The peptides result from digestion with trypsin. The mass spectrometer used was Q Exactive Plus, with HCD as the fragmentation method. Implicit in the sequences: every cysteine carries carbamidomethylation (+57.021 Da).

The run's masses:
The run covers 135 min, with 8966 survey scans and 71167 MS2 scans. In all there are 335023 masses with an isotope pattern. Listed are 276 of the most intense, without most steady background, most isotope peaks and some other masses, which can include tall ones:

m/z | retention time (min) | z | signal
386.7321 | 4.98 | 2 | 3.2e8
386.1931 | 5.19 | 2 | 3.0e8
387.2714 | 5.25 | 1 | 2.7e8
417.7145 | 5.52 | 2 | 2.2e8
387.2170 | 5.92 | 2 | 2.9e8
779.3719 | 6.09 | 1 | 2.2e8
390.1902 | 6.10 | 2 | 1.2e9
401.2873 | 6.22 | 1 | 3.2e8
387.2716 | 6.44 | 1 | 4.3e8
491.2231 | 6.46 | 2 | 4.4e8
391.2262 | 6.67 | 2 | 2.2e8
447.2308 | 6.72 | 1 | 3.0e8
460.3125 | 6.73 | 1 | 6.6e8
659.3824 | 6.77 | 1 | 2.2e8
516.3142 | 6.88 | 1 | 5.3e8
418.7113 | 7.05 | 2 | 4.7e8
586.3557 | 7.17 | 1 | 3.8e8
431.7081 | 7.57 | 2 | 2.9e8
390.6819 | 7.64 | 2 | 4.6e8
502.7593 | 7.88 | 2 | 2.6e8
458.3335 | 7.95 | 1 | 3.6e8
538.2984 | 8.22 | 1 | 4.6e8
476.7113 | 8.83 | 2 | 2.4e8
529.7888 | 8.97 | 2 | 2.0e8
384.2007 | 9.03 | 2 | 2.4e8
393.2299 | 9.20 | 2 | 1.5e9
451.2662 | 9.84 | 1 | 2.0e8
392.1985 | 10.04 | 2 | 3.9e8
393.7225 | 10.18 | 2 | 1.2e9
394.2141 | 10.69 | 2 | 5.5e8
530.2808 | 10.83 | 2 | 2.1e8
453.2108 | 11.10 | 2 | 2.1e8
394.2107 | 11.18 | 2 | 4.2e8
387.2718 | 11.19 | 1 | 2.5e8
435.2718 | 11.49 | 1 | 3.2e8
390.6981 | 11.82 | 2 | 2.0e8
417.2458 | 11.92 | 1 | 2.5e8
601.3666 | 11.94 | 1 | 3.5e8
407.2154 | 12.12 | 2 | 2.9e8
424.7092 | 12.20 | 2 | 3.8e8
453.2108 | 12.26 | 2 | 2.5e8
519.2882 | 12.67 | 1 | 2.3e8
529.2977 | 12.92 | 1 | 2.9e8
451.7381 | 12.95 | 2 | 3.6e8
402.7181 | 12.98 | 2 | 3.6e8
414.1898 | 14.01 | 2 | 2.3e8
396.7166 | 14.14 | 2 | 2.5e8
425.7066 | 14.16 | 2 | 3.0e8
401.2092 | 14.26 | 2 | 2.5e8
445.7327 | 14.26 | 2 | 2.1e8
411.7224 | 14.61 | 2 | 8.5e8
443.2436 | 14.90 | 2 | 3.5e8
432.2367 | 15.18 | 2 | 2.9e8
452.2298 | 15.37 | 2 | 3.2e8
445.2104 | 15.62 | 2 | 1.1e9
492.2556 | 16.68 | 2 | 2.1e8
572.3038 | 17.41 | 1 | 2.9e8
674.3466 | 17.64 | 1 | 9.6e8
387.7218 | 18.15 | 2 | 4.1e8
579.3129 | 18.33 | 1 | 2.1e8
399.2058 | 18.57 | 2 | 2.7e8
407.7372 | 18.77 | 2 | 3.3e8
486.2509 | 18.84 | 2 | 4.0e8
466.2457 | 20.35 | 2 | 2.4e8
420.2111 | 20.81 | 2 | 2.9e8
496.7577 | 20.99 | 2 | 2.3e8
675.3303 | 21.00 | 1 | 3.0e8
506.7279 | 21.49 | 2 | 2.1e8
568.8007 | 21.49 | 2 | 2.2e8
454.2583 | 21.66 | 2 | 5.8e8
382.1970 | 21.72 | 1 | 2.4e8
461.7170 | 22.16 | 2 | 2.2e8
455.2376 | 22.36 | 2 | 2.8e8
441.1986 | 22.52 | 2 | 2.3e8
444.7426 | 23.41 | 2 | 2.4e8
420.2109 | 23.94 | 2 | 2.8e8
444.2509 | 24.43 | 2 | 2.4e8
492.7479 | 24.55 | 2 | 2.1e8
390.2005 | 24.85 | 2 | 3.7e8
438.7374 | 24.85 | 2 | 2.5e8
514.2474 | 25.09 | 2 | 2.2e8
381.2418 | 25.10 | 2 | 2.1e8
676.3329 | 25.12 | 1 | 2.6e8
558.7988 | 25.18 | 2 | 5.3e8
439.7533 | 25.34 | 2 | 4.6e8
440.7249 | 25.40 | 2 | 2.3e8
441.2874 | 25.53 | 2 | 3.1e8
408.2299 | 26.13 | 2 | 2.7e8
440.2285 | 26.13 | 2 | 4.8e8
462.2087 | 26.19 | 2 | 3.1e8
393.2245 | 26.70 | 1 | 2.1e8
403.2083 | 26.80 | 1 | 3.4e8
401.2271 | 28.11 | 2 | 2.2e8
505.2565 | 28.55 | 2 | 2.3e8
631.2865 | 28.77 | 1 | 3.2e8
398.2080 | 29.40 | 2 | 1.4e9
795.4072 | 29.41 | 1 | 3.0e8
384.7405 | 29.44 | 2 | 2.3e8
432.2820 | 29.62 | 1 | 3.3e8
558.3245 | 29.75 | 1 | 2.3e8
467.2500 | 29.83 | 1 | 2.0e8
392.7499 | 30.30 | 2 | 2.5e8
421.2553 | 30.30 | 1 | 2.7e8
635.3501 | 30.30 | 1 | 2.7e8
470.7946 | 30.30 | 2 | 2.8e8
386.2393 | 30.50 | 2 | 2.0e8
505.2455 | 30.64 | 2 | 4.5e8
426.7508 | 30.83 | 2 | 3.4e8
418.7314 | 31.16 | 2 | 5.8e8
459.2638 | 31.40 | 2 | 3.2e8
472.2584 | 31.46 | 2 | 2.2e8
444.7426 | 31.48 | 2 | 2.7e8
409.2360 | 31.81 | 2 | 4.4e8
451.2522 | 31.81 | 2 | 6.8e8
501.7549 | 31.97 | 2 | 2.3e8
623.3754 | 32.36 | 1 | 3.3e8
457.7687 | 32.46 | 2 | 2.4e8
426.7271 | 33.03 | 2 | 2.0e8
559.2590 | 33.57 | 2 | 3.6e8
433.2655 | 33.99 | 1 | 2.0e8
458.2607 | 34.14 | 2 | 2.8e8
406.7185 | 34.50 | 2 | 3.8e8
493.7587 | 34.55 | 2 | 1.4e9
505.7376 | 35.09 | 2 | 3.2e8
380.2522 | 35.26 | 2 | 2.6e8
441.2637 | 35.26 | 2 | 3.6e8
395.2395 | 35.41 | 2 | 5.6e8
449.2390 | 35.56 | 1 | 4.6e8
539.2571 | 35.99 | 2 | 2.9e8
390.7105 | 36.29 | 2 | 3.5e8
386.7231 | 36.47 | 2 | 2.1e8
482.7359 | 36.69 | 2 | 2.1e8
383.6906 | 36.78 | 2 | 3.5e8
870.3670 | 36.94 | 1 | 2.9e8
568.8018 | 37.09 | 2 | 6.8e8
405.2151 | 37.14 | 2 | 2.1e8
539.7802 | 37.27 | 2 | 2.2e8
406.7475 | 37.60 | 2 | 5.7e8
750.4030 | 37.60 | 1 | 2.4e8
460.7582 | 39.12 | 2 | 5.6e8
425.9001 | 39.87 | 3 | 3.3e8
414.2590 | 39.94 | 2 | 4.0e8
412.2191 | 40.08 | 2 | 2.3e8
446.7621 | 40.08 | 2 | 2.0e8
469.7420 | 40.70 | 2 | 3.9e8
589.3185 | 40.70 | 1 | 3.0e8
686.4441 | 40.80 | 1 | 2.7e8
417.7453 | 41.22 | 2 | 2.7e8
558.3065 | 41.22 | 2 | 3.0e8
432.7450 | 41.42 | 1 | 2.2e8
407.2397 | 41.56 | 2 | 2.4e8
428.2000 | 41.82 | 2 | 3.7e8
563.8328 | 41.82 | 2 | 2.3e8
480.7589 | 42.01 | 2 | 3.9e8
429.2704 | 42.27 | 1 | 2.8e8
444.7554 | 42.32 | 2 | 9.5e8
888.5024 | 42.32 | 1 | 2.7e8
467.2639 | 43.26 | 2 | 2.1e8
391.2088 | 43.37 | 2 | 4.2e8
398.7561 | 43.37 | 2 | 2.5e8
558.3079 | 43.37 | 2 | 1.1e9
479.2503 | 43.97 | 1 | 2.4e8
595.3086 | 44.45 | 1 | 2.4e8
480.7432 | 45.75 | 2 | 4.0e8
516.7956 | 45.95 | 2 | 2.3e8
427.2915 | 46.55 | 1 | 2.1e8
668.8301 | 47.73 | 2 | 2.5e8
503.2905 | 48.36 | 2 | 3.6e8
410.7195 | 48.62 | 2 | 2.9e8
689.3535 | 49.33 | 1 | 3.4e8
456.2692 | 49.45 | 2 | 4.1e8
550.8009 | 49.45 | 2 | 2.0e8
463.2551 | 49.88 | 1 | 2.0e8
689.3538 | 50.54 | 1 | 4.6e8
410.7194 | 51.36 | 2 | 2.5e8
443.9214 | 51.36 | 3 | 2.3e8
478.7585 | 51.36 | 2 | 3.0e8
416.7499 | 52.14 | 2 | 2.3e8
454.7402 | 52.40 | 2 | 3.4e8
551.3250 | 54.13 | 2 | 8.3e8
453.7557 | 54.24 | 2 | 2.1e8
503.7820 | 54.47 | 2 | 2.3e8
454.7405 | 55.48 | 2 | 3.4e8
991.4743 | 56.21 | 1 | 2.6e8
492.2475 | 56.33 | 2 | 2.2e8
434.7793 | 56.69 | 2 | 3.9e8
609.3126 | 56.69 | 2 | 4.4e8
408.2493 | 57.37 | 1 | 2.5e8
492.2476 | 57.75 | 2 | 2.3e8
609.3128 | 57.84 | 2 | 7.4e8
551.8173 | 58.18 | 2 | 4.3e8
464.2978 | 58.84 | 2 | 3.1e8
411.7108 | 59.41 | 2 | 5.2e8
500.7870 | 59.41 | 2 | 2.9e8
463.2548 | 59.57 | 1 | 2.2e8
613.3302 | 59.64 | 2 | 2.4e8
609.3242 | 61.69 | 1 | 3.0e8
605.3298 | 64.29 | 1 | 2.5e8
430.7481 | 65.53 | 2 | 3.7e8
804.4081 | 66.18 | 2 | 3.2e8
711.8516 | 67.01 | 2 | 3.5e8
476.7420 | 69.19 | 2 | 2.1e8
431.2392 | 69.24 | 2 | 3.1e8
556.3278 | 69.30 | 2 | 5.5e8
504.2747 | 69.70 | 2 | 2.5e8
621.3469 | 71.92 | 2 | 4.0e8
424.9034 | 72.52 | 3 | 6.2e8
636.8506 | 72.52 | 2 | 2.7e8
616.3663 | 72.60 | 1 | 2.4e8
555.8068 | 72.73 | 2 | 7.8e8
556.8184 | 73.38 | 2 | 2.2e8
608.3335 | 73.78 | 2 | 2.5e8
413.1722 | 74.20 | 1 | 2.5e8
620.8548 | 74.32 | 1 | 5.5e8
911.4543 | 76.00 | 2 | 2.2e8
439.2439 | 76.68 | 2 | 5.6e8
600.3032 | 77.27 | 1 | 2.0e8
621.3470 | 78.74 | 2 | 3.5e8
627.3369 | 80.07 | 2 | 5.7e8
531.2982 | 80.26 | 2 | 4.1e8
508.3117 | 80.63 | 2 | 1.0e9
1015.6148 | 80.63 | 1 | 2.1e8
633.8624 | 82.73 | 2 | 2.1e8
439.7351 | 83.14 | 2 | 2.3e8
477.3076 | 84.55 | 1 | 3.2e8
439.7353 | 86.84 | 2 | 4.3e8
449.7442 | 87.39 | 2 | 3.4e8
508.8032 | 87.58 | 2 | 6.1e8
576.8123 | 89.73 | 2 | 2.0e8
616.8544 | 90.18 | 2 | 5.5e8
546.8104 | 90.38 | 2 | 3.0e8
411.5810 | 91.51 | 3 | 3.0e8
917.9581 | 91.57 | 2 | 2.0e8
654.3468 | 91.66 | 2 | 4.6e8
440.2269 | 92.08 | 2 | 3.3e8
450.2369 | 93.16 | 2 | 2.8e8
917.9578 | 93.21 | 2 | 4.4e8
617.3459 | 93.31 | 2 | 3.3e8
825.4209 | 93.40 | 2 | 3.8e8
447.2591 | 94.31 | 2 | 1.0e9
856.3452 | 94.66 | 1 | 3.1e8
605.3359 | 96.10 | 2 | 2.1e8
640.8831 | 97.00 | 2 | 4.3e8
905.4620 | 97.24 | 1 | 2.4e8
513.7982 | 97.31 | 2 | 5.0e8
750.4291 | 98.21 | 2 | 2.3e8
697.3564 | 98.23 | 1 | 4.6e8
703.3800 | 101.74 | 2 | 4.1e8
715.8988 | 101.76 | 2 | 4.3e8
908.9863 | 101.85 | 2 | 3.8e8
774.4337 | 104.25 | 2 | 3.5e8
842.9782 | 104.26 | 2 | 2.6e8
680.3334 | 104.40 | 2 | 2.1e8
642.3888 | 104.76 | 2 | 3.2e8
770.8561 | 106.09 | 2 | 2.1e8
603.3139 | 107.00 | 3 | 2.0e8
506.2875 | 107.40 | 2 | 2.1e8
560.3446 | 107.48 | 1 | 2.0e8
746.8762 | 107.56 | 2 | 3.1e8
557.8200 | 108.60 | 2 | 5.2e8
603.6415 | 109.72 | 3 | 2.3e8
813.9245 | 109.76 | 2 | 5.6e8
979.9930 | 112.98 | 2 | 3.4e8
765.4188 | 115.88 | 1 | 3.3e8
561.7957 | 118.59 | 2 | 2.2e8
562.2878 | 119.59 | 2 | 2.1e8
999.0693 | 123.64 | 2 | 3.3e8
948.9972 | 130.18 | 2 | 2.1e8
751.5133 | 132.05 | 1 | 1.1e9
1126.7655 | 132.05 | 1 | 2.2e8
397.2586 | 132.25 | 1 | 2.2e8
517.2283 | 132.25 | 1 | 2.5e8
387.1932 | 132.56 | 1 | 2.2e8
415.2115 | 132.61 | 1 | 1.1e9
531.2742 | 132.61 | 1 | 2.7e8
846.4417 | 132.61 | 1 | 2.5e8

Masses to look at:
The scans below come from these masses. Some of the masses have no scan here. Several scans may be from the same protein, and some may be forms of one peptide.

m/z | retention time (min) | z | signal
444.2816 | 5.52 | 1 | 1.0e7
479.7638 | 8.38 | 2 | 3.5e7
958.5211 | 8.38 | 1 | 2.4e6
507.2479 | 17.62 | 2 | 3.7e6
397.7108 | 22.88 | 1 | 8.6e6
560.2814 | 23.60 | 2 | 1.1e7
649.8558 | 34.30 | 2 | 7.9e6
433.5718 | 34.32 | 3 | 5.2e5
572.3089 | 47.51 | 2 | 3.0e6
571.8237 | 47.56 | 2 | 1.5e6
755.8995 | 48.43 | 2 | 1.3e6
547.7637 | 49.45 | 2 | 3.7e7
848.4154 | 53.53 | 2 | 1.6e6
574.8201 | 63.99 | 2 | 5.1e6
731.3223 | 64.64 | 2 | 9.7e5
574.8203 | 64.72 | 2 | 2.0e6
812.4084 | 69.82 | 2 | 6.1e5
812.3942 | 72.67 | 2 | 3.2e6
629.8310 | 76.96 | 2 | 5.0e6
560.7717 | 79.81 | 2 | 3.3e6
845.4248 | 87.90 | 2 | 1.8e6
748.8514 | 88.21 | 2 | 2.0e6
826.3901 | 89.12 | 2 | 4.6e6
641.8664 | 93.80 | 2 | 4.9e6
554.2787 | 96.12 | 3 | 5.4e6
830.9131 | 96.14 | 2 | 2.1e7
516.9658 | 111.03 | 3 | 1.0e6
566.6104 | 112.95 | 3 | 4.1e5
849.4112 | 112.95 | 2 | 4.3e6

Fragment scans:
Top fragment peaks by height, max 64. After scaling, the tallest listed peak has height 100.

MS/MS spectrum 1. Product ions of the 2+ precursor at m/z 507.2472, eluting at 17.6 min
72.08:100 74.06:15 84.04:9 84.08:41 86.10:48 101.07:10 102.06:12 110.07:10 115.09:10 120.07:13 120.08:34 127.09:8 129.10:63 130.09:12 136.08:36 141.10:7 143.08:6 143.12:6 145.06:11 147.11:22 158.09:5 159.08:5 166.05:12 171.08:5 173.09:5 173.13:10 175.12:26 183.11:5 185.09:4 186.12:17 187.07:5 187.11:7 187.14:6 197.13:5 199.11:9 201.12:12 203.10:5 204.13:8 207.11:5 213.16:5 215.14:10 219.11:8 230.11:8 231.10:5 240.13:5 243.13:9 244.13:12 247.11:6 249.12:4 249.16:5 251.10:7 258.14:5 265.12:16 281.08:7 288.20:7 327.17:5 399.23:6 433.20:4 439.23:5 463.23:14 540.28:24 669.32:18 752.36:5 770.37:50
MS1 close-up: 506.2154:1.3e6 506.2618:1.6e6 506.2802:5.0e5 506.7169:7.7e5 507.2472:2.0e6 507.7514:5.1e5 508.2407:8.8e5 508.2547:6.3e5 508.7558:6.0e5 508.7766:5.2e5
Likeliest peptide: SGVTETTYR
Estimated confidence: firm
Runners-up: nothing close
Fragment matches: 175.12 is y1, 439.23 is y3, 540.28 is y4, 669.32 is y5, 770.37 is y6, 145.06 is b2, 244.13 is b3, 158.09 is y1-NH3, 752.36 is y6-H2O, 327.17 is b4-H2O, 240.13 is int(GVT-H2O), 258.14 is int(GVT), 72.08 is imm V, 74.06 is imm T, 84.04 is imm E-H2O, 102.06 is imm E, 136.08 is imm Y

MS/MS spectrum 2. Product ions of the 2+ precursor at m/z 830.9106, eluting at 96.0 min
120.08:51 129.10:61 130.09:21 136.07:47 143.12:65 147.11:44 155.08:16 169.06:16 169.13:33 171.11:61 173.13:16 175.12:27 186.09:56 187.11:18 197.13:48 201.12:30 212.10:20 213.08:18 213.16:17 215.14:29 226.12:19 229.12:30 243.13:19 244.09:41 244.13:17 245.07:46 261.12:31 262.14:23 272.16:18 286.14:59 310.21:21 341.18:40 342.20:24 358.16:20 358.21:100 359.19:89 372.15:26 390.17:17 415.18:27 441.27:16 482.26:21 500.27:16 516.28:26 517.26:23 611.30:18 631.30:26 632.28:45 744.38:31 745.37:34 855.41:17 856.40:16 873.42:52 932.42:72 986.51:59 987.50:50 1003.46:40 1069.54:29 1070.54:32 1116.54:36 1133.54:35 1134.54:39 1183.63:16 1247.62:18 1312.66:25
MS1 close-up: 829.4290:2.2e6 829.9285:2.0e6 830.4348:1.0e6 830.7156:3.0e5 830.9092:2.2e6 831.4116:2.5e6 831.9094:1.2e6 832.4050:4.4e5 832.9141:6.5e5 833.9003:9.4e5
Likeliest peptide: GLDQ(deam)LM(ox)IELDGTPNK
Estimated confidence: firm
Runners-up: nothing close
Fragment matches: 147.11 is y1, 358.21 is y3, 516.28 is y5, 631.30 is y6, 744.38 is y7, 873.42 is y8, 986.51 is y9, 1133.54 is y10, 171.11 is b2, 286.14 is b3, 415.18 is b4, 129.10 is y1-H2O, 130.09 is y1-NH3, 244.13 is y2-NH3, 341.18 is y3-NH3, 855.41 is y8-H2O, 856.40 is y8-NH3, 1069.54 is y10-CH4SO, 611.30 is b6-CH4SO, 143.12 is a2, 358.16 is int(LDQ(deam)), 390.17 is int(Q(deam)LM(ox)), 1070.54 is y10-CH4SO 13C, 1134.54 is y10 13C

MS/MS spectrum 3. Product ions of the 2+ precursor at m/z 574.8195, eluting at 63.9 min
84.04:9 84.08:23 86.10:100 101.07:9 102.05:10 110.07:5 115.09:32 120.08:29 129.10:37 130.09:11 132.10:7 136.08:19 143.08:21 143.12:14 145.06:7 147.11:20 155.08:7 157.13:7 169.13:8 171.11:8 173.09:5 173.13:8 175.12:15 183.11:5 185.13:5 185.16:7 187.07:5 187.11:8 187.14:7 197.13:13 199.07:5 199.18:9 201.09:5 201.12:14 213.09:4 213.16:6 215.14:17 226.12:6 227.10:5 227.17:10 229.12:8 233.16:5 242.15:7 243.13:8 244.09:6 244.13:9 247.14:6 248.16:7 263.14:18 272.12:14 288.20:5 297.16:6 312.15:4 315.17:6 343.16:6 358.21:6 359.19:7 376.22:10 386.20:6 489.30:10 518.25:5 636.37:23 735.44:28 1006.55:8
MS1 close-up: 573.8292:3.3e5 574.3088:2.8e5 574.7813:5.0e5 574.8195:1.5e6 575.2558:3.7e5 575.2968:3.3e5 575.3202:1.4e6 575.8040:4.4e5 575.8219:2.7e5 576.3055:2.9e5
Likeliest peptide: AAN(deam)GVVFIQTK
Estimated confidence: firm
Runners-up: nothing close
Fragment matches: 147.11 is y1, 248.16 is y2, 376.22 is y3, 489.30 is y4, 636.37 is y5, 735.44 is y6, 1006.55 is y9, 143.08 is b2, 129.10 is y1-H2O, 130.09 is y1-NH3, 358.21 is y3-H2O, 359.19 is y3-NH3, 115.09 is a2, 187.07 is int(AN(deam)), 242.15 is int(IQ), 244.09 is int(AN(deam)G), 247.14 is int(VF), 272.12 is int(N(deam)GV), 343.16 is int(AN(deam)GV), 84.04 is imm Q-NH3, 84.08 is imm K-NH3, 86.10 is imm L/I, 101.07 is imm Q, 120.08 is imm F

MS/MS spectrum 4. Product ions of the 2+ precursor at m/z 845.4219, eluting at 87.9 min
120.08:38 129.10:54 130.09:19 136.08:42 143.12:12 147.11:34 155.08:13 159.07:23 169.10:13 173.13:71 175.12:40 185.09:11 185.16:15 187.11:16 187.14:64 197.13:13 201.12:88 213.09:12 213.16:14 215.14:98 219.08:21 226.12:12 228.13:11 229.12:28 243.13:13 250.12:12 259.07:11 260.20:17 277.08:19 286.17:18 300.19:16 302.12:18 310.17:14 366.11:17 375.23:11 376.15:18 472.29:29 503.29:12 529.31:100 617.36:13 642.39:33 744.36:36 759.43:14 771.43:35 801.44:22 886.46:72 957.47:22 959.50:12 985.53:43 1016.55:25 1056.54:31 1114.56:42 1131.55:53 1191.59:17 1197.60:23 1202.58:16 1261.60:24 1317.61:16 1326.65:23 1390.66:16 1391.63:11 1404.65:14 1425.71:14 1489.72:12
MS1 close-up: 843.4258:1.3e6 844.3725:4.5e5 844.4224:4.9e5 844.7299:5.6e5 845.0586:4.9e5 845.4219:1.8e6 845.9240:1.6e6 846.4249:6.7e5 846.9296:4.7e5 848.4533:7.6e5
Likeliest peptide: TVVEM(ox)Q(deam)VDEIGPSLR
Estimated confidence: firm
Runners-up: nothing close
Fragment matches: 175.12 is y1, 472.29 is y4, 529.31 is y5, 642.39 is y6, 771.43 is y7, 886.46 is y8, 985.53 is y9, 1114.56 is y10, 1261.60 is y11, 1489.72 is y13, 201.12 is b2, 300.19 is b3, 1197.60 is y11-CH4SO, 1326.65 is y12-CH4SO, 1425.71 is y13-CH4SO, 173.13 is a2, 376.15 is int(VEM(ox))

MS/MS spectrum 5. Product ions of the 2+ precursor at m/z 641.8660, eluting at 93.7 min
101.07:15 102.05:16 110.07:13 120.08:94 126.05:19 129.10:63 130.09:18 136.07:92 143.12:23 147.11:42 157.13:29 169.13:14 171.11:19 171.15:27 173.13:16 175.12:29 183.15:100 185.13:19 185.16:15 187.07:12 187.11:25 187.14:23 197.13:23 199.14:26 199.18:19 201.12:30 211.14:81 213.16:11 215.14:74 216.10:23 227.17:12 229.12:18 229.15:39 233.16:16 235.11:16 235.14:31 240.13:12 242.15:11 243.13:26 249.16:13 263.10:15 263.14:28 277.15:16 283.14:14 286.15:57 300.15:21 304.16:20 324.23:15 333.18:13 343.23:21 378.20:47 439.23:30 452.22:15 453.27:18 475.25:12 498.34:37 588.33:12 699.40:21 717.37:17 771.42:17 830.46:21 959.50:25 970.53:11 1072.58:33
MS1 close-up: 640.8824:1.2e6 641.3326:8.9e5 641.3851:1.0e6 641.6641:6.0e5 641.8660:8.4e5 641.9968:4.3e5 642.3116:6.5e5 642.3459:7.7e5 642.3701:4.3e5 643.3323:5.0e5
Likeliest peptide: PLLEIEIEQAK
Estimated confidence: firm
Runners-up: nothing close
Fragment matches: 147.11 is y1, 475.25 is y4, 588.33 is y5, 717.37 is y6, 830.46 is y7, 959.50 is y8, 1072.58 is y9, 211.14 is b2, 324.23 is b3, 453.27 is b4, 129.10 is y1-H2O, 130.09 is y1-NH3, 201.12 is y2-NH3, 286.15 is y5-NH3²⁺, 183.15 is a2, 101.07 is imm Q, 102.05 is imm E

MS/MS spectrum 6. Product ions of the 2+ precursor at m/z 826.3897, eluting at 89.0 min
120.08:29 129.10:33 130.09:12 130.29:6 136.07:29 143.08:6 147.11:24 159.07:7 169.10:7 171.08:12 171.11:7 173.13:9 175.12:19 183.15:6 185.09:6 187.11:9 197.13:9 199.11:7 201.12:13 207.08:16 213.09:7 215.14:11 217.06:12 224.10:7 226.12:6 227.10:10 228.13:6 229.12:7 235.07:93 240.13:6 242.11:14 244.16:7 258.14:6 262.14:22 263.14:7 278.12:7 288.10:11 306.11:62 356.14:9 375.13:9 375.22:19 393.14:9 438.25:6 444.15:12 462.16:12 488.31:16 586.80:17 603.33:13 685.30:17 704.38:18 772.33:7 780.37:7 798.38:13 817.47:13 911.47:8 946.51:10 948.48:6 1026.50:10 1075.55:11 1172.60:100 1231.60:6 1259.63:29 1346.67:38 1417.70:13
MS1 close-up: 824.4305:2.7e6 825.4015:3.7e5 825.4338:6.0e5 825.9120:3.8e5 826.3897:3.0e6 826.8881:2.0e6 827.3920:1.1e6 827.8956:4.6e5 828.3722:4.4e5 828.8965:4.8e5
Likeliest peptide: M(ox)SASSPEELTN(deam)IIDK
Estimated confidence: firm
Runners-up: nothing close
Fragment matches: 147.11 is y1, 262.14 is y2, 375.22 is y3, 488.31 is y4, 603.33 is y5, 704.38 is y6, 946.51 is y8, 1075.55 is y9, 1172.60 is y10, 586.80 is y10²⁺, 1259.63 is y11, 1346.67 is y12, 1417.70 is y13, 235.07 is b2, 306.11 is b3, 393.14 is b4, 129.10 is y1-H2O, 130.09 is y1-NH3, 171.08 is b2-CH4SO, 217.06 is b2-H2O, 242.11 is b3-CH4SO, 288.10 is b3-H2O, 375.13 is b4-H2O, 462.16 is b5-H2O, 207.08 is a2, 278.12 is a3, 159.07 is int(SA), 185.09 is int(SP), 197.13 is int(LT-H2O), 199.11 is int(PE-CO), 201.12 is int(N(deam)I-CO), 215.14 is int(LT), 227.10 is int(PE), 229.12 is int(N(deam)I), 356.14 is int(PEE), 685.30 is int(PEELTN(deam))

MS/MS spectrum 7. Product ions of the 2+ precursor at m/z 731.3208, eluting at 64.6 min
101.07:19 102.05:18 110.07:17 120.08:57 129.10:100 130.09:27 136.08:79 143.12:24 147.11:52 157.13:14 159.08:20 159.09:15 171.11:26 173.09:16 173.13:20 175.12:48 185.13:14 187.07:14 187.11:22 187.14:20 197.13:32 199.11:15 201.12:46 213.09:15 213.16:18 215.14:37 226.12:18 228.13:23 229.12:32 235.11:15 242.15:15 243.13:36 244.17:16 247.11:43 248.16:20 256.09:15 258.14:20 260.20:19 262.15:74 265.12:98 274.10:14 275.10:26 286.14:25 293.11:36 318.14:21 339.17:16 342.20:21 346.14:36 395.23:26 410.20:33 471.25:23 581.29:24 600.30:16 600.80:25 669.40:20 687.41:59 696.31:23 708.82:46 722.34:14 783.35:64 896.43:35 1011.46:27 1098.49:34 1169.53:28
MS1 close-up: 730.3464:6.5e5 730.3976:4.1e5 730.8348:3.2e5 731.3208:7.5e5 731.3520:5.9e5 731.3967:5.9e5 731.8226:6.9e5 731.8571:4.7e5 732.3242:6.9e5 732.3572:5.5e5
Likeliest peptide: EYASDLSDADFTK
Estimated confidence: firm
Runners-up: nothing close
Fragment matches: 147.11 is y1, 248.16 is y2, 395.23 is y3, 581.29 is y5, 696.31 is y6, 783.35 is y7, 896.43 is y8, 1011.46 is y9, 1098.49 is y10, 1169.53 is y11, 293.11 is b2, 129.10 is y1-H2O, 130.09 is y1-NH3, 275.10 is b2-H2O, 346.14 is b3-H2O, 102.05 is a1, 265.12 is a2, 120.08 is imm F, 136.08 is imm Y

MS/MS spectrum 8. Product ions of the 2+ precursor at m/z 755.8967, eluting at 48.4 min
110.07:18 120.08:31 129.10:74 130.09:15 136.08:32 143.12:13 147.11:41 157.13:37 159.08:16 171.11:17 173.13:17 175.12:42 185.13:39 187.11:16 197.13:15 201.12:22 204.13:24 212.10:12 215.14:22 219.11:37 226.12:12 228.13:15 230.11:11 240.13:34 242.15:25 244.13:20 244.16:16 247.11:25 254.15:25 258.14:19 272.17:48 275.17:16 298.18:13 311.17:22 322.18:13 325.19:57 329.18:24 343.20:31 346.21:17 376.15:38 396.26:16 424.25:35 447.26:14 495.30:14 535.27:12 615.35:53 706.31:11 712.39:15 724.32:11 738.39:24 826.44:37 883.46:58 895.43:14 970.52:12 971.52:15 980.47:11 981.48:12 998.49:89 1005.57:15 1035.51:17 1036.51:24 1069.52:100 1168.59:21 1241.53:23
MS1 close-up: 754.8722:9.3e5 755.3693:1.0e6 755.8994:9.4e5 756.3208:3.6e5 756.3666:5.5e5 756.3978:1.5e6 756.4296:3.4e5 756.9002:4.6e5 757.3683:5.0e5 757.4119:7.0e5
Likeliest peptide: ALGTVADGPNPATAAGK
Estimated confidence: firm
Runners-up: nothing close
Fragment matches: 147.11 is y1, 204.13 is y2, 275.17 is y3, 346.21 is y4, 447.26 is y5, 615.35 is y7, 826.44 is y9, 883.46 is y10, 998.49 is y11, 1069.52 is y12, 535.27 is y12²⁺, 1168.59 is y13, 185.13 is b2, 242.15 is b3, 343.20 is b4, 129.10 is y1-H2O, 130.09 is y1-NH3, 187.11 is y2-NH3, 258.14 is y3-NH3, 329.18 is y4-NH3, 980.47 is y11-H2O, 325.19 is b4-H2O, 424.25 is b5-H2O, 495.30 is b6-H2O, 157.13 is a2, 143.12 is int(LG-CO), 159.08 is int(GT), 171.11 is int(LG), 173.13 is int(TV-CO), 201.12 is int(TV), 212.10 is int(PN), 226.12 is int(ATA-H2O), 244.13 is int(ATA), 981.48 is y11-H2O 13C

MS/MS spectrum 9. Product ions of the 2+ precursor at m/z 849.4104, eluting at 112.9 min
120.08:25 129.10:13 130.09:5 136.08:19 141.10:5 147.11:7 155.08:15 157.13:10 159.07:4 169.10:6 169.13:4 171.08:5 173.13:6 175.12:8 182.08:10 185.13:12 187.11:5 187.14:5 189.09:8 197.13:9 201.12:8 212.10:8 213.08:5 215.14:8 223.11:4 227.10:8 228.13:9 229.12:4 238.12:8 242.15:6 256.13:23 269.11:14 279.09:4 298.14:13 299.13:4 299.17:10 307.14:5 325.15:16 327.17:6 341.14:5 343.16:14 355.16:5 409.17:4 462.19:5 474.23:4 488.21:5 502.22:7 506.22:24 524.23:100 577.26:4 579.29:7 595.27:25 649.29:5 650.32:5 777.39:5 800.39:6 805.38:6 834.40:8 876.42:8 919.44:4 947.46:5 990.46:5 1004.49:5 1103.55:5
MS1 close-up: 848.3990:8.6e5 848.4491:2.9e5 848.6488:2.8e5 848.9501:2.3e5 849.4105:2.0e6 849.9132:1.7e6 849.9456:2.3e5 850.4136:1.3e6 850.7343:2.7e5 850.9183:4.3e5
Likeliest peptide: AINPEAGFFGVAPGTSY
Estimated confidence: firm
Runners-up: nothing close
Fragment matches: 182.08 is y1, 269.11 is y2, 524.23 is y5, 595.27 is y6, 185.13 is b2, 299.17 is b3, 800.39 is b8, 947.46 is b9, 1004.49 is b10, 1103.55 is b11, 409.17 is y4-H2O, 506.22 is y5-H2O, 577.26 is y6-H2O, 157.13 is a2, 141.10 is int(AP-CO), 155.08 is int(PG), 159.07 is int(GT), 169.10 is int(AP), 171.08 is int(TS-H2O), 189.09 is int(TS), 212.10 is int(NP), 227.10 is int(PE), 228.13 is int(IN), 238.12 is int(PGT-H2O), 256.13 is int(PGT), 298.14 is int(PEA), 327.17 is int(APGT), 341.14 is int(NPE), 343.16 is int(PGTS), 355.16 is int(PEAG), 502.22 is int(PEAGF), 120.08 is imm F, 136.08 is imm Y

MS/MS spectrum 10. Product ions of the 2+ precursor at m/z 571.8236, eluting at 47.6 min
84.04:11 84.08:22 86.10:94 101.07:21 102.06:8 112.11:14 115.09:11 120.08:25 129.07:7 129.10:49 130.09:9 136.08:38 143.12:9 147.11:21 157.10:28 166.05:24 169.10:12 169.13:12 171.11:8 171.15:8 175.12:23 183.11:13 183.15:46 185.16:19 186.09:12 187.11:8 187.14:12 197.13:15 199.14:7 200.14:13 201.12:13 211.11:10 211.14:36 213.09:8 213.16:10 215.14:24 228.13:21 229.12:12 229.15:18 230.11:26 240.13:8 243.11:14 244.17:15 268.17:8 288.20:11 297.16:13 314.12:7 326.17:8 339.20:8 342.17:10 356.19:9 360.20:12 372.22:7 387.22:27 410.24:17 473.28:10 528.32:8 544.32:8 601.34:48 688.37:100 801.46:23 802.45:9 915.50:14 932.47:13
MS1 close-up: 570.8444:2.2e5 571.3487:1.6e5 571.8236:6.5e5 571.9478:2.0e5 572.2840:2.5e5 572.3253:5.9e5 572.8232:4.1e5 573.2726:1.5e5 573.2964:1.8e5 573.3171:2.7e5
Likeliest peptide: VGANLSGAIANR
Estimated confidence: good
Runners-up: nothing close
Fragment matches: 175.12 is y1, 360.20 is y3, 473.28 is y4, 544.32 is y5, 601.34 is y6, 688.37 is y7, 801.46 is y8, 915.50 is y9, 157.10 is b2, 228.13 is b3, 342.17 is b4, 129.10 is a2, 200.14 is a3, 243.11 is int(GAN), 356.19 is int(GANL), 86.10 is imm L/I

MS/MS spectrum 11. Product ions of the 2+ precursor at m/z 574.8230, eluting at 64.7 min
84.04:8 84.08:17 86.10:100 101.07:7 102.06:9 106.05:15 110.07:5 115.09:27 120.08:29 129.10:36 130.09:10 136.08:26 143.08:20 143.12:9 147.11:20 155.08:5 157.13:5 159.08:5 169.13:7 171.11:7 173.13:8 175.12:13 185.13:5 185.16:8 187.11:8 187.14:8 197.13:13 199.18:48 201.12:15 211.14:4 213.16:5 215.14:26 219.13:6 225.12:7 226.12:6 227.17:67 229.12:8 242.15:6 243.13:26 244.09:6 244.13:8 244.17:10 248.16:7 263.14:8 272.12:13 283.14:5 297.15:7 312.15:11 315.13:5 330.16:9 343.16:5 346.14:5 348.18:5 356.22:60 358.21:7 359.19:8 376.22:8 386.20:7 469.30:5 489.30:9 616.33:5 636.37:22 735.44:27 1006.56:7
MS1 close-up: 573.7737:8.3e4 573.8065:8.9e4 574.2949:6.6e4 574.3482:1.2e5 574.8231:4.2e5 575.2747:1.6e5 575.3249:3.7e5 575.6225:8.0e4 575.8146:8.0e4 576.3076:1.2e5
Same precursor as scan 3. Recurring here: scan 3's b2, y1, y2, y3, y4, y5, y6 and y9.
Likeliest peptide: AAN(deam)GVVFIQTK
Estimated confidence: good
Runners-up: nothing close
Fragment matches: 147.11 is y1, 248.16 is y2, 376.22 is y3, 489.30 is y4, 636.37 is y5, 735.44 is y6, 1006.56 is y9, 143.08 is b2, 315.13 is b4, 129.10 is y1-H2O, 130.09 is y1-NH3, 358.21 is y3-H2O, 359.19 is y3-NH3, 115.09 is a2, 244.09 is int(AN(deam)G), 272.12 is int(N(deam)GV), 343.16 is int(AN(deam)GV), 84.04 is imm Q-NH3, 84.08 is imm K-NH3, 86.10 is imm L/I, 101.07 is imm Q, 120.08 is imm F

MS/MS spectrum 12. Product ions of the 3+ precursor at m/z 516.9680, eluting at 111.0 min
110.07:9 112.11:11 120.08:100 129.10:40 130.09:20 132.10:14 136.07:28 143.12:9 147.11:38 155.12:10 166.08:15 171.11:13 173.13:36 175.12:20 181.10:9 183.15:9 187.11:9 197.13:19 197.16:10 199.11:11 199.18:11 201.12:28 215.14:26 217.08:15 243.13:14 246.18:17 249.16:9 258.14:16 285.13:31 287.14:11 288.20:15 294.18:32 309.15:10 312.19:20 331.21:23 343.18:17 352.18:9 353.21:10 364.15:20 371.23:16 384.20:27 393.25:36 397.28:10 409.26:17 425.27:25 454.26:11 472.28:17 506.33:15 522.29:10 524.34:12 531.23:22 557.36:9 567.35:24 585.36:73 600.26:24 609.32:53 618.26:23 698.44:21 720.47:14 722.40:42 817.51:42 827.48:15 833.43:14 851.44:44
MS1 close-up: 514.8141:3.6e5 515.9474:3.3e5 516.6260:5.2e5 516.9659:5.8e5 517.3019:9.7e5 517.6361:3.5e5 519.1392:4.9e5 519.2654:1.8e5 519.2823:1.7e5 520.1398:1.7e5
Likeliest peptide: KELTLIELSEFVK
Estimated confidence: firm
Runners-up: nothing close
Fragment matches: 147.11 is y1, 246.18 is y2, 393.25 is y3, 197.13 is y3²⁺, 522.29 is y4, 609.32 is y5, 722.40 is y6, 851.44 is y7, 258.14 is b2, 371.23 is b3, 472.28 is b4, 585.36 is b5, 698.44 is b6, 827.48 is b7, 129.10 is y1-H2O, 130.09 is y1-NH3, 833.43 is y7-H2O, 353.21 is b3-H2O, 454.26 is b4-H2O, 567.35 is b5-H2O, 557.36 is a5, 173.13 is int(LS-CO), 201.12 is int(LS), 215.14 is int(LT), 217.08 is int(SE), 243.13 is int(EL), 364.15 is int(SEF), 120.08 is imm F

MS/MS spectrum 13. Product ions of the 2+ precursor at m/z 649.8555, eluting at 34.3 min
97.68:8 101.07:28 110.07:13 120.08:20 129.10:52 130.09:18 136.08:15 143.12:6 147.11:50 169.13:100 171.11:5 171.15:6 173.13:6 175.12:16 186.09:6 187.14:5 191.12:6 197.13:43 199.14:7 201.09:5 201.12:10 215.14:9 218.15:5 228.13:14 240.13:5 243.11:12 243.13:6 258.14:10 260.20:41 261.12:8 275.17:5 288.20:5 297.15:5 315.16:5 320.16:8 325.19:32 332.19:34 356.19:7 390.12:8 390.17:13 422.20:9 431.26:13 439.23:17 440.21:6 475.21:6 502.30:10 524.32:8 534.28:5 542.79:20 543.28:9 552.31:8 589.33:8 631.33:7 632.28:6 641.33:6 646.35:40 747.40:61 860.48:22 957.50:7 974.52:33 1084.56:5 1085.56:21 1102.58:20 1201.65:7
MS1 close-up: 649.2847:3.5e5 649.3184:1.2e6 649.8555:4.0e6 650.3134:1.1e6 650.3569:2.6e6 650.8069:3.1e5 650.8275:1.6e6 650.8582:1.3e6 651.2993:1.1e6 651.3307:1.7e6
Likeliest peptide: PVQNLTGSAVGQK
Estimated confidence: firm
Runners-up: nothing close
Fragment matches: 147.11 is y1, 275.17 is y2, 332.19 is y3, 431.26 is y4, 502.30 is y5, 589.33 is y6, 646.35 is y7, 747.40 is y8, 860.48 is y9, 974.52 is y10, 1102.58 is y11, 1201.65 is y12, 197.13 is b2, 325.19 is b3, 439.23 is b4, 552.31 is b5, 129.10 is y1-H2O, 130.09 is y1-NH3, 258.14 is y2-NH3, 315.16 is y3-NH3, 957.50 is y10-NH3, 1084.56 is y11-H2O, 1085.56 is y11-NH3, 542.79 is y11-H2O²⁺, 543.28 is y11-NH3²⁺, 422.20 is b4-NH3, 169.13 is a2, 524.32 is a5, 143.12 is int(AV-CO), 171.11 is int(AV), 186.09 is int(GQ), 187.14 is int(LT-CO), 215.14 is int(LT), 228.13 is int(VQ), 243.11 is int(QN), 356.19 is int(QNL), 101.07 is imm Q

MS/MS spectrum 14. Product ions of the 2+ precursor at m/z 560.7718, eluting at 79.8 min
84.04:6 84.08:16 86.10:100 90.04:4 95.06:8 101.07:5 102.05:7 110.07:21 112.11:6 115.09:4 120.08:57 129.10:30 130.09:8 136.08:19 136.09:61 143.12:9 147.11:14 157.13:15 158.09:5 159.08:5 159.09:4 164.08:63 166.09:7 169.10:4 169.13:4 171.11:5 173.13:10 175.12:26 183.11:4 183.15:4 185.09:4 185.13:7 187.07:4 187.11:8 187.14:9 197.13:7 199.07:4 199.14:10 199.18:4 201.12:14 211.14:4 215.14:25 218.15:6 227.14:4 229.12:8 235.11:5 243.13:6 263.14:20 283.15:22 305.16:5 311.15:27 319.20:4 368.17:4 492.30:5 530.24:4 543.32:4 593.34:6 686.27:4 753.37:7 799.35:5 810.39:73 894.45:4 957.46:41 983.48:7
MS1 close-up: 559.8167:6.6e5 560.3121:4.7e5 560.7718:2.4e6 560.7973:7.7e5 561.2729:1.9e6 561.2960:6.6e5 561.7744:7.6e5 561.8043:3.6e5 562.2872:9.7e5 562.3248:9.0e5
Likeliest peptide: (+26)-HFGCTGIFR
Estimated confidence: good
Runners-up: nothing close
Fragment matches: 175.12 is y1, 593.34 is y5, 753.37 is y6, 810.39 is y7, 957.46 is y8, 164.08 is b1, 311.15 is b2, 368.17 is b3, 686.27 is b6, 799.35 is b7, 158.09 is y1-NH3, 305.16 is y2-NH3, 136.09 is a1, 283.15 is a2, 143.12 is int(GI-CO), 159.08 is int(TG), 171.11 is int(GI), 86.10 is imm L/I, 110.07 is imm H, 120.08 is imm F

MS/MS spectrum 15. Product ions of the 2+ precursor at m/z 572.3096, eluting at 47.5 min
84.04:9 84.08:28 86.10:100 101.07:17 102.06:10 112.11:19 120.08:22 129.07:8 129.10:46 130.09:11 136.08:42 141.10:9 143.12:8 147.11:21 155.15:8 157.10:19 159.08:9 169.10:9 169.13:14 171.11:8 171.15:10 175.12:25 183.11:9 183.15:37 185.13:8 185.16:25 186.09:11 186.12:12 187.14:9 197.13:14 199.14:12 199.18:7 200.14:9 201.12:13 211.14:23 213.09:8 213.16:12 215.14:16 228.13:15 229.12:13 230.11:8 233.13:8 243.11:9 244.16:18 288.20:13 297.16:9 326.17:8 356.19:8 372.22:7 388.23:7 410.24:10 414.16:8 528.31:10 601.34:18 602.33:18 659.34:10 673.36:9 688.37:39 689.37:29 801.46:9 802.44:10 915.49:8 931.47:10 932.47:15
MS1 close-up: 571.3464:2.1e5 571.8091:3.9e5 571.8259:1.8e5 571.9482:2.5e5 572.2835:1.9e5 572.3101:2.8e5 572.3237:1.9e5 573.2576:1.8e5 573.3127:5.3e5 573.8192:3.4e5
Relative to scan 10, the neutral mass is about 0.97 Da heavier. Recurring here: scan 10's b2, b3, y1, y6, y7 and y8.
Likeliest peptide: VGAN(deam)LSGAIANR
Estimated confidence: tentative
Runners-up: nothing close
Fragment matches: 175.12 is y1, 601.34 is y6, 688.37 is y7, 801.46 is y8, 157.10 is b2, 228.13 is b3, 129.10 is a2, 200.14 is a3, 86.10 is imm L/I

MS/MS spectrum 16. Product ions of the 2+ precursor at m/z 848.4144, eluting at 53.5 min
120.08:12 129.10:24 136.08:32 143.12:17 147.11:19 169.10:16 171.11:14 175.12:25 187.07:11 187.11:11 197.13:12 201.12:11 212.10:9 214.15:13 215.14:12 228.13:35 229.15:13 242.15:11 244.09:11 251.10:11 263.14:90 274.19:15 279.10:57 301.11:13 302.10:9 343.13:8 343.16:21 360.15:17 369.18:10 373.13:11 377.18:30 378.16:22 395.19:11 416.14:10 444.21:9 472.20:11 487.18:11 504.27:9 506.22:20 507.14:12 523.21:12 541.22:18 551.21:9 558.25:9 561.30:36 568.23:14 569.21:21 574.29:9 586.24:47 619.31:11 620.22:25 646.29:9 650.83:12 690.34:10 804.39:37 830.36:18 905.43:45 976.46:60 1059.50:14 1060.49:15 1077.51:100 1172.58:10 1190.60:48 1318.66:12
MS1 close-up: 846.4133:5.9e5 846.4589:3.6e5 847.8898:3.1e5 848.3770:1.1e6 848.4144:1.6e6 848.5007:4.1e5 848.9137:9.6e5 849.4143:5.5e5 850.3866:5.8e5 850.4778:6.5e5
Likeliest peptide: YDVQLTATNEGGSNVK
Estimated confidence: firm
Runners-up: nothing close
Fragment matches: 147.11 is y1, 504.27 is y5, 561.30 is y6, 690.34 is y7, 905.43 is y9, 976.46 is y10, 1077.51 is y11, 1190.60 is y12, 1318.66 is y13, 279.10 is b2, 378.16 is b3, 506.22 is b4, 619.31 is b5, 129.10 is y1-H2O, 229.15 is y2-NH3, 1059.50 is y11-H2O, 1060.49 is y11-NH3, 1172.58 is y12-H2O, 650.83 is y13-H2O²⁺, 360.15 is b3-H2O, 251.10 is a2, 187.07 is int(EG), 197.13 is int(LT-H2O), 214.15 is int(QL-CO), 215.14 is int(LT), 228.13 is int(VQ), 242.15 is int(QL), 244.09 is int(NE), 301.11 is int(NEG), 343.16 is int(DVQ), 136.08 is imm Y

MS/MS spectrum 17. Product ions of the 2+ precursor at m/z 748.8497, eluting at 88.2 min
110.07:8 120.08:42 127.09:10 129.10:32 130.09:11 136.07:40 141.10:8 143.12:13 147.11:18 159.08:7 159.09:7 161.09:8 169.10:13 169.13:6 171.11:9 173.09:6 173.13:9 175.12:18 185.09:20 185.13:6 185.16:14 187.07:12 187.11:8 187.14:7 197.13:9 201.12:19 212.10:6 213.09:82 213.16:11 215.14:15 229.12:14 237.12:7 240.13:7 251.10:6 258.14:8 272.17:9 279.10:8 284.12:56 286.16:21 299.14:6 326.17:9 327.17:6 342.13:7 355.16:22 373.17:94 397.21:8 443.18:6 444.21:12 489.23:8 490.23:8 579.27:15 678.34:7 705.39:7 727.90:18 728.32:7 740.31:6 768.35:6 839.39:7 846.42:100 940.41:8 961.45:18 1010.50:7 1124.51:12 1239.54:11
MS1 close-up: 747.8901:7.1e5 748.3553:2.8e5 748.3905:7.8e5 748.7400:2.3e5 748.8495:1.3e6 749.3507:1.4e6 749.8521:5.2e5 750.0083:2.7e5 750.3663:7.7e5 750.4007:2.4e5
Likeliest peptide: SGIDYDPAVFCPR
Estimated confidence: firm
Runners-up: nothing close
Fragment matches: 175.12 is y1, 272.17 is y2, 579.27 is y4, 678.34 is y5, 846.42 is y7, 961.45 is y8, 1124.51 is y9, 1239.54 is y10, 258.14 is b3, 373.17 is b4, 240.13 is b3-H2O, 355.16 is b4-H2O, 284.12 is int(DPA), 120.08 is imm F, 136.07 is imm Y

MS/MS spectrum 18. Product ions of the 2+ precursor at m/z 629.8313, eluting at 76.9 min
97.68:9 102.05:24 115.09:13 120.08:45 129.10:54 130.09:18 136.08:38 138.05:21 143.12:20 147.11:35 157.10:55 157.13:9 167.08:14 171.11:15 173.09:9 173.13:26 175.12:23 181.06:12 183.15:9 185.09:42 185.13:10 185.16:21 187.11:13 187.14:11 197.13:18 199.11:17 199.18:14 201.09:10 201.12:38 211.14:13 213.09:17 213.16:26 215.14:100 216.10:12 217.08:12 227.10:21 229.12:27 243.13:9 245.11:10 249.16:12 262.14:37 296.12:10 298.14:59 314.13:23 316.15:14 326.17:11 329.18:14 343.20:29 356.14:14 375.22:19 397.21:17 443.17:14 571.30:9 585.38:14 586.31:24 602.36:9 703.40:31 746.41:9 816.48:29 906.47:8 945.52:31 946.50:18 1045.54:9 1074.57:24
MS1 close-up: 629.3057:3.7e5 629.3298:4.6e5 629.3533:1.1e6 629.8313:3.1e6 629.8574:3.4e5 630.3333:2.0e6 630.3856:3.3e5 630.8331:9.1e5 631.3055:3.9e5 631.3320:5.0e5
Compared with scan 6, this peptide measures about 393.12 Da lighter. Shared peaks include scan 6's y1, y2 and y3.
Likeliest peptide: SPEELTNIIDK
Estimated confidence: firm
Runners-up: nothing close
Fragment matches: 147.11 is y1, 262.14 is y2, 375.22 is y3, 703.40 is y6, 816.48 is y7, 945.52 is y8, 1074.57 is y9, 586.31 is y10²⁺, 185.09 is b2, 314.13 is b3, 443.17 is b4, 129.10 is y1-H2O, 130.09 is y1-NH3, 245.11 is y2-NH3, 343.20 is y6-H2O²⁺, 167.08 is b2-H2O, 296.12 is b3-H2O, 157.10 is a2, 329.18 is int(LTN), 356.14 is int(PEE), 102.05 is imm E

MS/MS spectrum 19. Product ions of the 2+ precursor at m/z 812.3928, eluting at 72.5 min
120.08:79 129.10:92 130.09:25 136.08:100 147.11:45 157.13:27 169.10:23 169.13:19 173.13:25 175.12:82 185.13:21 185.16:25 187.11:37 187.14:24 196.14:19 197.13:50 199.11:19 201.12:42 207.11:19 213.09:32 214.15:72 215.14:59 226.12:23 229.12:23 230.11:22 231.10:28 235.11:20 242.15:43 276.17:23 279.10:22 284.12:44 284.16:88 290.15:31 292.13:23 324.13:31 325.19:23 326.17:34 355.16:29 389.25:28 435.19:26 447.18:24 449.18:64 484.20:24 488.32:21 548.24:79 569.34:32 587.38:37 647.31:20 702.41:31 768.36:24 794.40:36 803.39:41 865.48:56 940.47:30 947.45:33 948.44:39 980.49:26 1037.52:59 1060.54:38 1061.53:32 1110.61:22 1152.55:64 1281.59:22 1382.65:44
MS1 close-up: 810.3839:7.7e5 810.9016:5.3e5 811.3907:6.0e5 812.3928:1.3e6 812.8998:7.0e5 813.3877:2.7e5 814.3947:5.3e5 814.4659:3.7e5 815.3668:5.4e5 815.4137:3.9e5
Likeliest peptide: QITEN(deam)GN(deam)YDVVITR
Estimated confidence: firm
Runners-up: nothing close
Fragment matches: 175.12 is y1, 276.17 is y2, 389.25 is y3, 488.32 is y4, 587.38 is y5, 702.41 is y6, 865.48 is y7, 980.49 is y8, 1037.52 is y9, 1152.55 is y10, 1281.59 is y11, 1382.65 is y12, 242.15 is b2, 325.19 is b3-H2O, 326.17 is b3-NH3, 214.15 is a2, 803.39 is prec-H2O²⁺, 136.08 is imm Y

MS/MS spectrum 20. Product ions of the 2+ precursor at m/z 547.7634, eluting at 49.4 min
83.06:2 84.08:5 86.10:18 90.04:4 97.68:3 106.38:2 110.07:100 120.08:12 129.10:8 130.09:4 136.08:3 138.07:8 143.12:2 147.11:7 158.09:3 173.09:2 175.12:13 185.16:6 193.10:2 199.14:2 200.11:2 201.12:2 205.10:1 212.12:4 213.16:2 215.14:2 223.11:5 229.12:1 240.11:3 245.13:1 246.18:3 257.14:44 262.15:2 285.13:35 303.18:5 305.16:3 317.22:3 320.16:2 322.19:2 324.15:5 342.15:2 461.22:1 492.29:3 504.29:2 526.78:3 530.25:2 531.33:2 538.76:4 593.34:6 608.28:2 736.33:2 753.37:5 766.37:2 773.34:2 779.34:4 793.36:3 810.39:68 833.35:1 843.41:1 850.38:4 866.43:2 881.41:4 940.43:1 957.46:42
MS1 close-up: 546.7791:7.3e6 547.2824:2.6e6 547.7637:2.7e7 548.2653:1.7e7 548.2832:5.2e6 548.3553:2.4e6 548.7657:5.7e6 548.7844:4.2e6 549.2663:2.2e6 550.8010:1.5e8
Relative to scan 14, this peptide measures about 26.02 Da lighter. The peaks in common include that scan's y1, y5, y6, y7 and y8. Shifted by that mass: scan 14's b2 to 285.13, b3 to 342.15, b7 to 773.34.
Likeliest peptide: HFGCTGIFR
Estimated confidence: firm
Runners-up: nothing close
Fragment matches: 175.12 is y1, 322.19 is y2, 492.29 is y4, 593.34 is y5, 753.37 is y6, 810.39 is y7, 957.46 is y8, 285.13 is b2, 342.15 is b3, 773.34 is b7, 158.09 is y1-NH3, 305.16 is y2-NH3, 793.36 is y7-NH3, 940.43 is y8-NH3, 324.15 is b3-H2O, 257.14 is a2, 538.76 is prec-H2O²⁺, 205.10 is int(FG), 86.10 is imm L/I, 110.07 is imm H, 120.08 is imm F

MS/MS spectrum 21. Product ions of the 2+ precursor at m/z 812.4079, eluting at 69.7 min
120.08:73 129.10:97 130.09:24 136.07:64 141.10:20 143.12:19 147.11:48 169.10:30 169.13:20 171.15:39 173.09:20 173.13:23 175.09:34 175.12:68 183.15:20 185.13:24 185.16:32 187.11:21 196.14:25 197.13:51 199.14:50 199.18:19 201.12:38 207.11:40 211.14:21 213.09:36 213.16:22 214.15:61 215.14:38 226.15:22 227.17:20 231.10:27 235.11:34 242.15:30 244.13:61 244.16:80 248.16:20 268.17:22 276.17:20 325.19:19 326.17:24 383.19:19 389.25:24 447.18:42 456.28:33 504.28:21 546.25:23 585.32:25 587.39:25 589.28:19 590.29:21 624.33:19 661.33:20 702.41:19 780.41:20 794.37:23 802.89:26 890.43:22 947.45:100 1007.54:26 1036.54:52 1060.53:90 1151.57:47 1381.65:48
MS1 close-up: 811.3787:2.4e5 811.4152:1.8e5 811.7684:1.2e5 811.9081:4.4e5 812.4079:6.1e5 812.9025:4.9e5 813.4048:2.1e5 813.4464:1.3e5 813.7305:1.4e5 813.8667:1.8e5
Likeliest peptide: QITEN(deam)GNYDVVITR isolated at M+1
Estimated confidence: good
Runners-up: nothing close
Fragment matches: 175.12 is y1, 276.17 is y2, 389.25 is y3, 587.39 is y5, 702.41 is y6, 1036.54 is y9, 1151.57 is y10, 1381.65 is y12, 242.15 is b2, 325.19 is b3-H2O, 326.17 is b3-NH3, 214.15 is a2, 802.89 is prec-H2O²⁺, 136.07 is imm Y

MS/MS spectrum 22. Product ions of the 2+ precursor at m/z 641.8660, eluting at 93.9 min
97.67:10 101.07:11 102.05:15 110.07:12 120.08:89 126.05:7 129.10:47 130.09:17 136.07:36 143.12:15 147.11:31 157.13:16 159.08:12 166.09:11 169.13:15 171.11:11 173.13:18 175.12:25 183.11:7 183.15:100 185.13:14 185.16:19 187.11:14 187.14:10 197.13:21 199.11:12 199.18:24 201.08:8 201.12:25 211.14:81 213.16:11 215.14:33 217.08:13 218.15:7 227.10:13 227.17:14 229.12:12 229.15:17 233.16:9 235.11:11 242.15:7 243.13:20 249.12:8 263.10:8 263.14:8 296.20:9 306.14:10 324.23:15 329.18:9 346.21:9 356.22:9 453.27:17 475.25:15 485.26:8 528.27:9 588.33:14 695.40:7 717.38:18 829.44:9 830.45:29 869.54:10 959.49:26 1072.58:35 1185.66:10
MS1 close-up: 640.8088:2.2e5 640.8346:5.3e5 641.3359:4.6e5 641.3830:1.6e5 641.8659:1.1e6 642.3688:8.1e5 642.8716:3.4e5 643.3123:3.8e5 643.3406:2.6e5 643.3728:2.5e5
Same precursor as scan 5 and at about the same time. Recurring here: that scan's b4, y1, y4, y5, y6, y7, y8 and y9.
Likeliest peptide: PLLEIEIEQAK
Estimated confidence: firm
Runners-up: nothing close
Fragment matches: 147.11 is y1, 218.15 is y2, 346.21 is y3, 475.25 is y4, 588.33 is y5, 717.38 is y6, 830.45 is y7, 959.49 is y8, 1072.58 is y9, 1185.66 is y10, 211.14 is b2, 324.23 is b3, 453.27 is b4, 695.40 is b6, 129.10 is y1-H2O, 130.09 is y1-NH3, 201.12 is y2-NH3, 329.18 is y3-NH3, 183.15 is a2, 356.22 is int(LLE), 485.26 is int(LEIE), 101.07 is imm Q, 102.05 is imm E

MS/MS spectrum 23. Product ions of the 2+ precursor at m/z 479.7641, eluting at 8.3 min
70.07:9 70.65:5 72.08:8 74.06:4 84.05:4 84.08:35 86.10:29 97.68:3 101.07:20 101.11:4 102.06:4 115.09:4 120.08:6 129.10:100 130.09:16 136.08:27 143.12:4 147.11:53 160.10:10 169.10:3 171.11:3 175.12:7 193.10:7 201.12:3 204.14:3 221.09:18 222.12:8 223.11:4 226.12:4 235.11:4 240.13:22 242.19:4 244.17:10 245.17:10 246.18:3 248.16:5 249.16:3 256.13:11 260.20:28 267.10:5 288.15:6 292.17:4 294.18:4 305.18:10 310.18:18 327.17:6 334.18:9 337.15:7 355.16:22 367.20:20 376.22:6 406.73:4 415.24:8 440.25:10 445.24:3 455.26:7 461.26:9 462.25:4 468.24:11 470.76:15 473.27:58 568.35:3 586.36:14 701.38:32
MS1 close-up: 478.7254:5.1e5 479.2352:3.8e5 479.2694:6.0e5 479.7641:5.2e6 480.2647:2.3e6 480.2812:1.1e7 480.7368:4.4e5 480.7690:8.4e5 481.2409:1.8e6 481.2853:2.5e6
Likeliest peptide: EKDLPAGTK
Estimated confidence: firm
Runners-up: nothing close
Fragment matches: 147.11 is y1, 248.16 is y2, 305.18 is y3, 376.22 is y4, 473.27 is y5, 586.36 is y6, 701.38 is y7, 415.24 is y8²⁺, 129.10 is y1-H2O, 130.09 is y1-NH3, 288.15 is y3-NH3, 455.26 is y5-H2O, 568.35 is y6-H2O, 406.73 is y8-NH3²⁺, 240.13 is b2-H2O, 355.16 is b3-H2O, 468.24 is b4-H2O, 102.06 is a1, 470.76 is prec-H2O²⁺, 169.10 is int(PA), 226.12 is int(PAG), 327.17 is int(PAGT), 70.07 is imm P, 74.06 is imm T, 84.05 is imm E-H2O, 84.08 is imm K-NH3, 86.10 is imm L/I, 101.11 is imm K

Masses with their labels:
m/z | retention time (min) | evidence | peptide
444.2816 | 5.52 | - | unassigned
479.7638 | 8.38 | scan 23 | EKDLPAGTK
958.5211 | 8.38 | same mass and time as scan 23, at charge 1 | EKDLPAGTK
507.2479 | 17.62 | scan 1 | SGVTETTYR
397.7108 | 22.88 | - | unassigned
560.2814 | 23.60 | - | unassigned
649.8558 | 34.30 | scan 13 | PVQNLTGSAVGQK
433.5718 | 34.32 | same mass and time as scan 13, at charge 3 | PVQNLTGSAVGQK
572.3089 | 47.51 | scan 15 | VGAN(deam)LSGAIANR (uncertain)
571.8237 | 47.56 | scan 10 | VGANLSGAIANR
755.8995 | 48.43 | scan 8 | ALGTVADGPNPATAAGK
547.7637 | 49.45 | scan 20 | HFGCTGIFR
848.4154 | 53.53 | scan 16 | YDVQLTATNEGGSNVK
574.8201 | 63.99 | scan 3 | AAN(deam)GVVFIQTK
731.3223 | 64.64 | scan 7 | EYASDLSDADFTK
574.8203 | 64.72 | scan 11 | AAN(deam)GVVFIQTK
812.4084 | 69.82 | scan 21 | QITEN(deam)GNYDVVITR isolated at M+1
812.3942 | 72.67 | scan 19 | QITEN(deam)GN(deam)YDVVITR
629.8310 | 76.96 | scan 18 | SPEELTNIIDK
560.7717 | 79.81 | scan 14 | (+26)-HFGCTGIFR
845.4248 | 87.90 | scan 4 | TVVEM(ox)Q(deam)VDEIGPSLR
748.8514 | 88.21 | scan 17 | SGIDYDPAVFCPR
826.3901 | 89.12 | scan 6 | M(ox)SASSPEELTN(deam)IIDK
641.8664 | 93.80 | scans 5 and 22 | PLLEIEIEQAK
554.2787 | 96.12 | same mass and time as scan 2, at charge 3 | GLDQ(deam)LM(ox)IELDGTPNK
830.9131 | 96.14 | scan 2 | GLDQ(deam)LM(ox)IELDGTPNK
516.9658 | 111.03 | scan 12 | KELTLIELSEFVK
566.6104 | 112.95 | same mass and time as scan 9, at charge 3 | AINPEAGFFGVAPGTSY
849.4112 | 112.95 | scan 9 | AINPEAGFFGVAPGTSY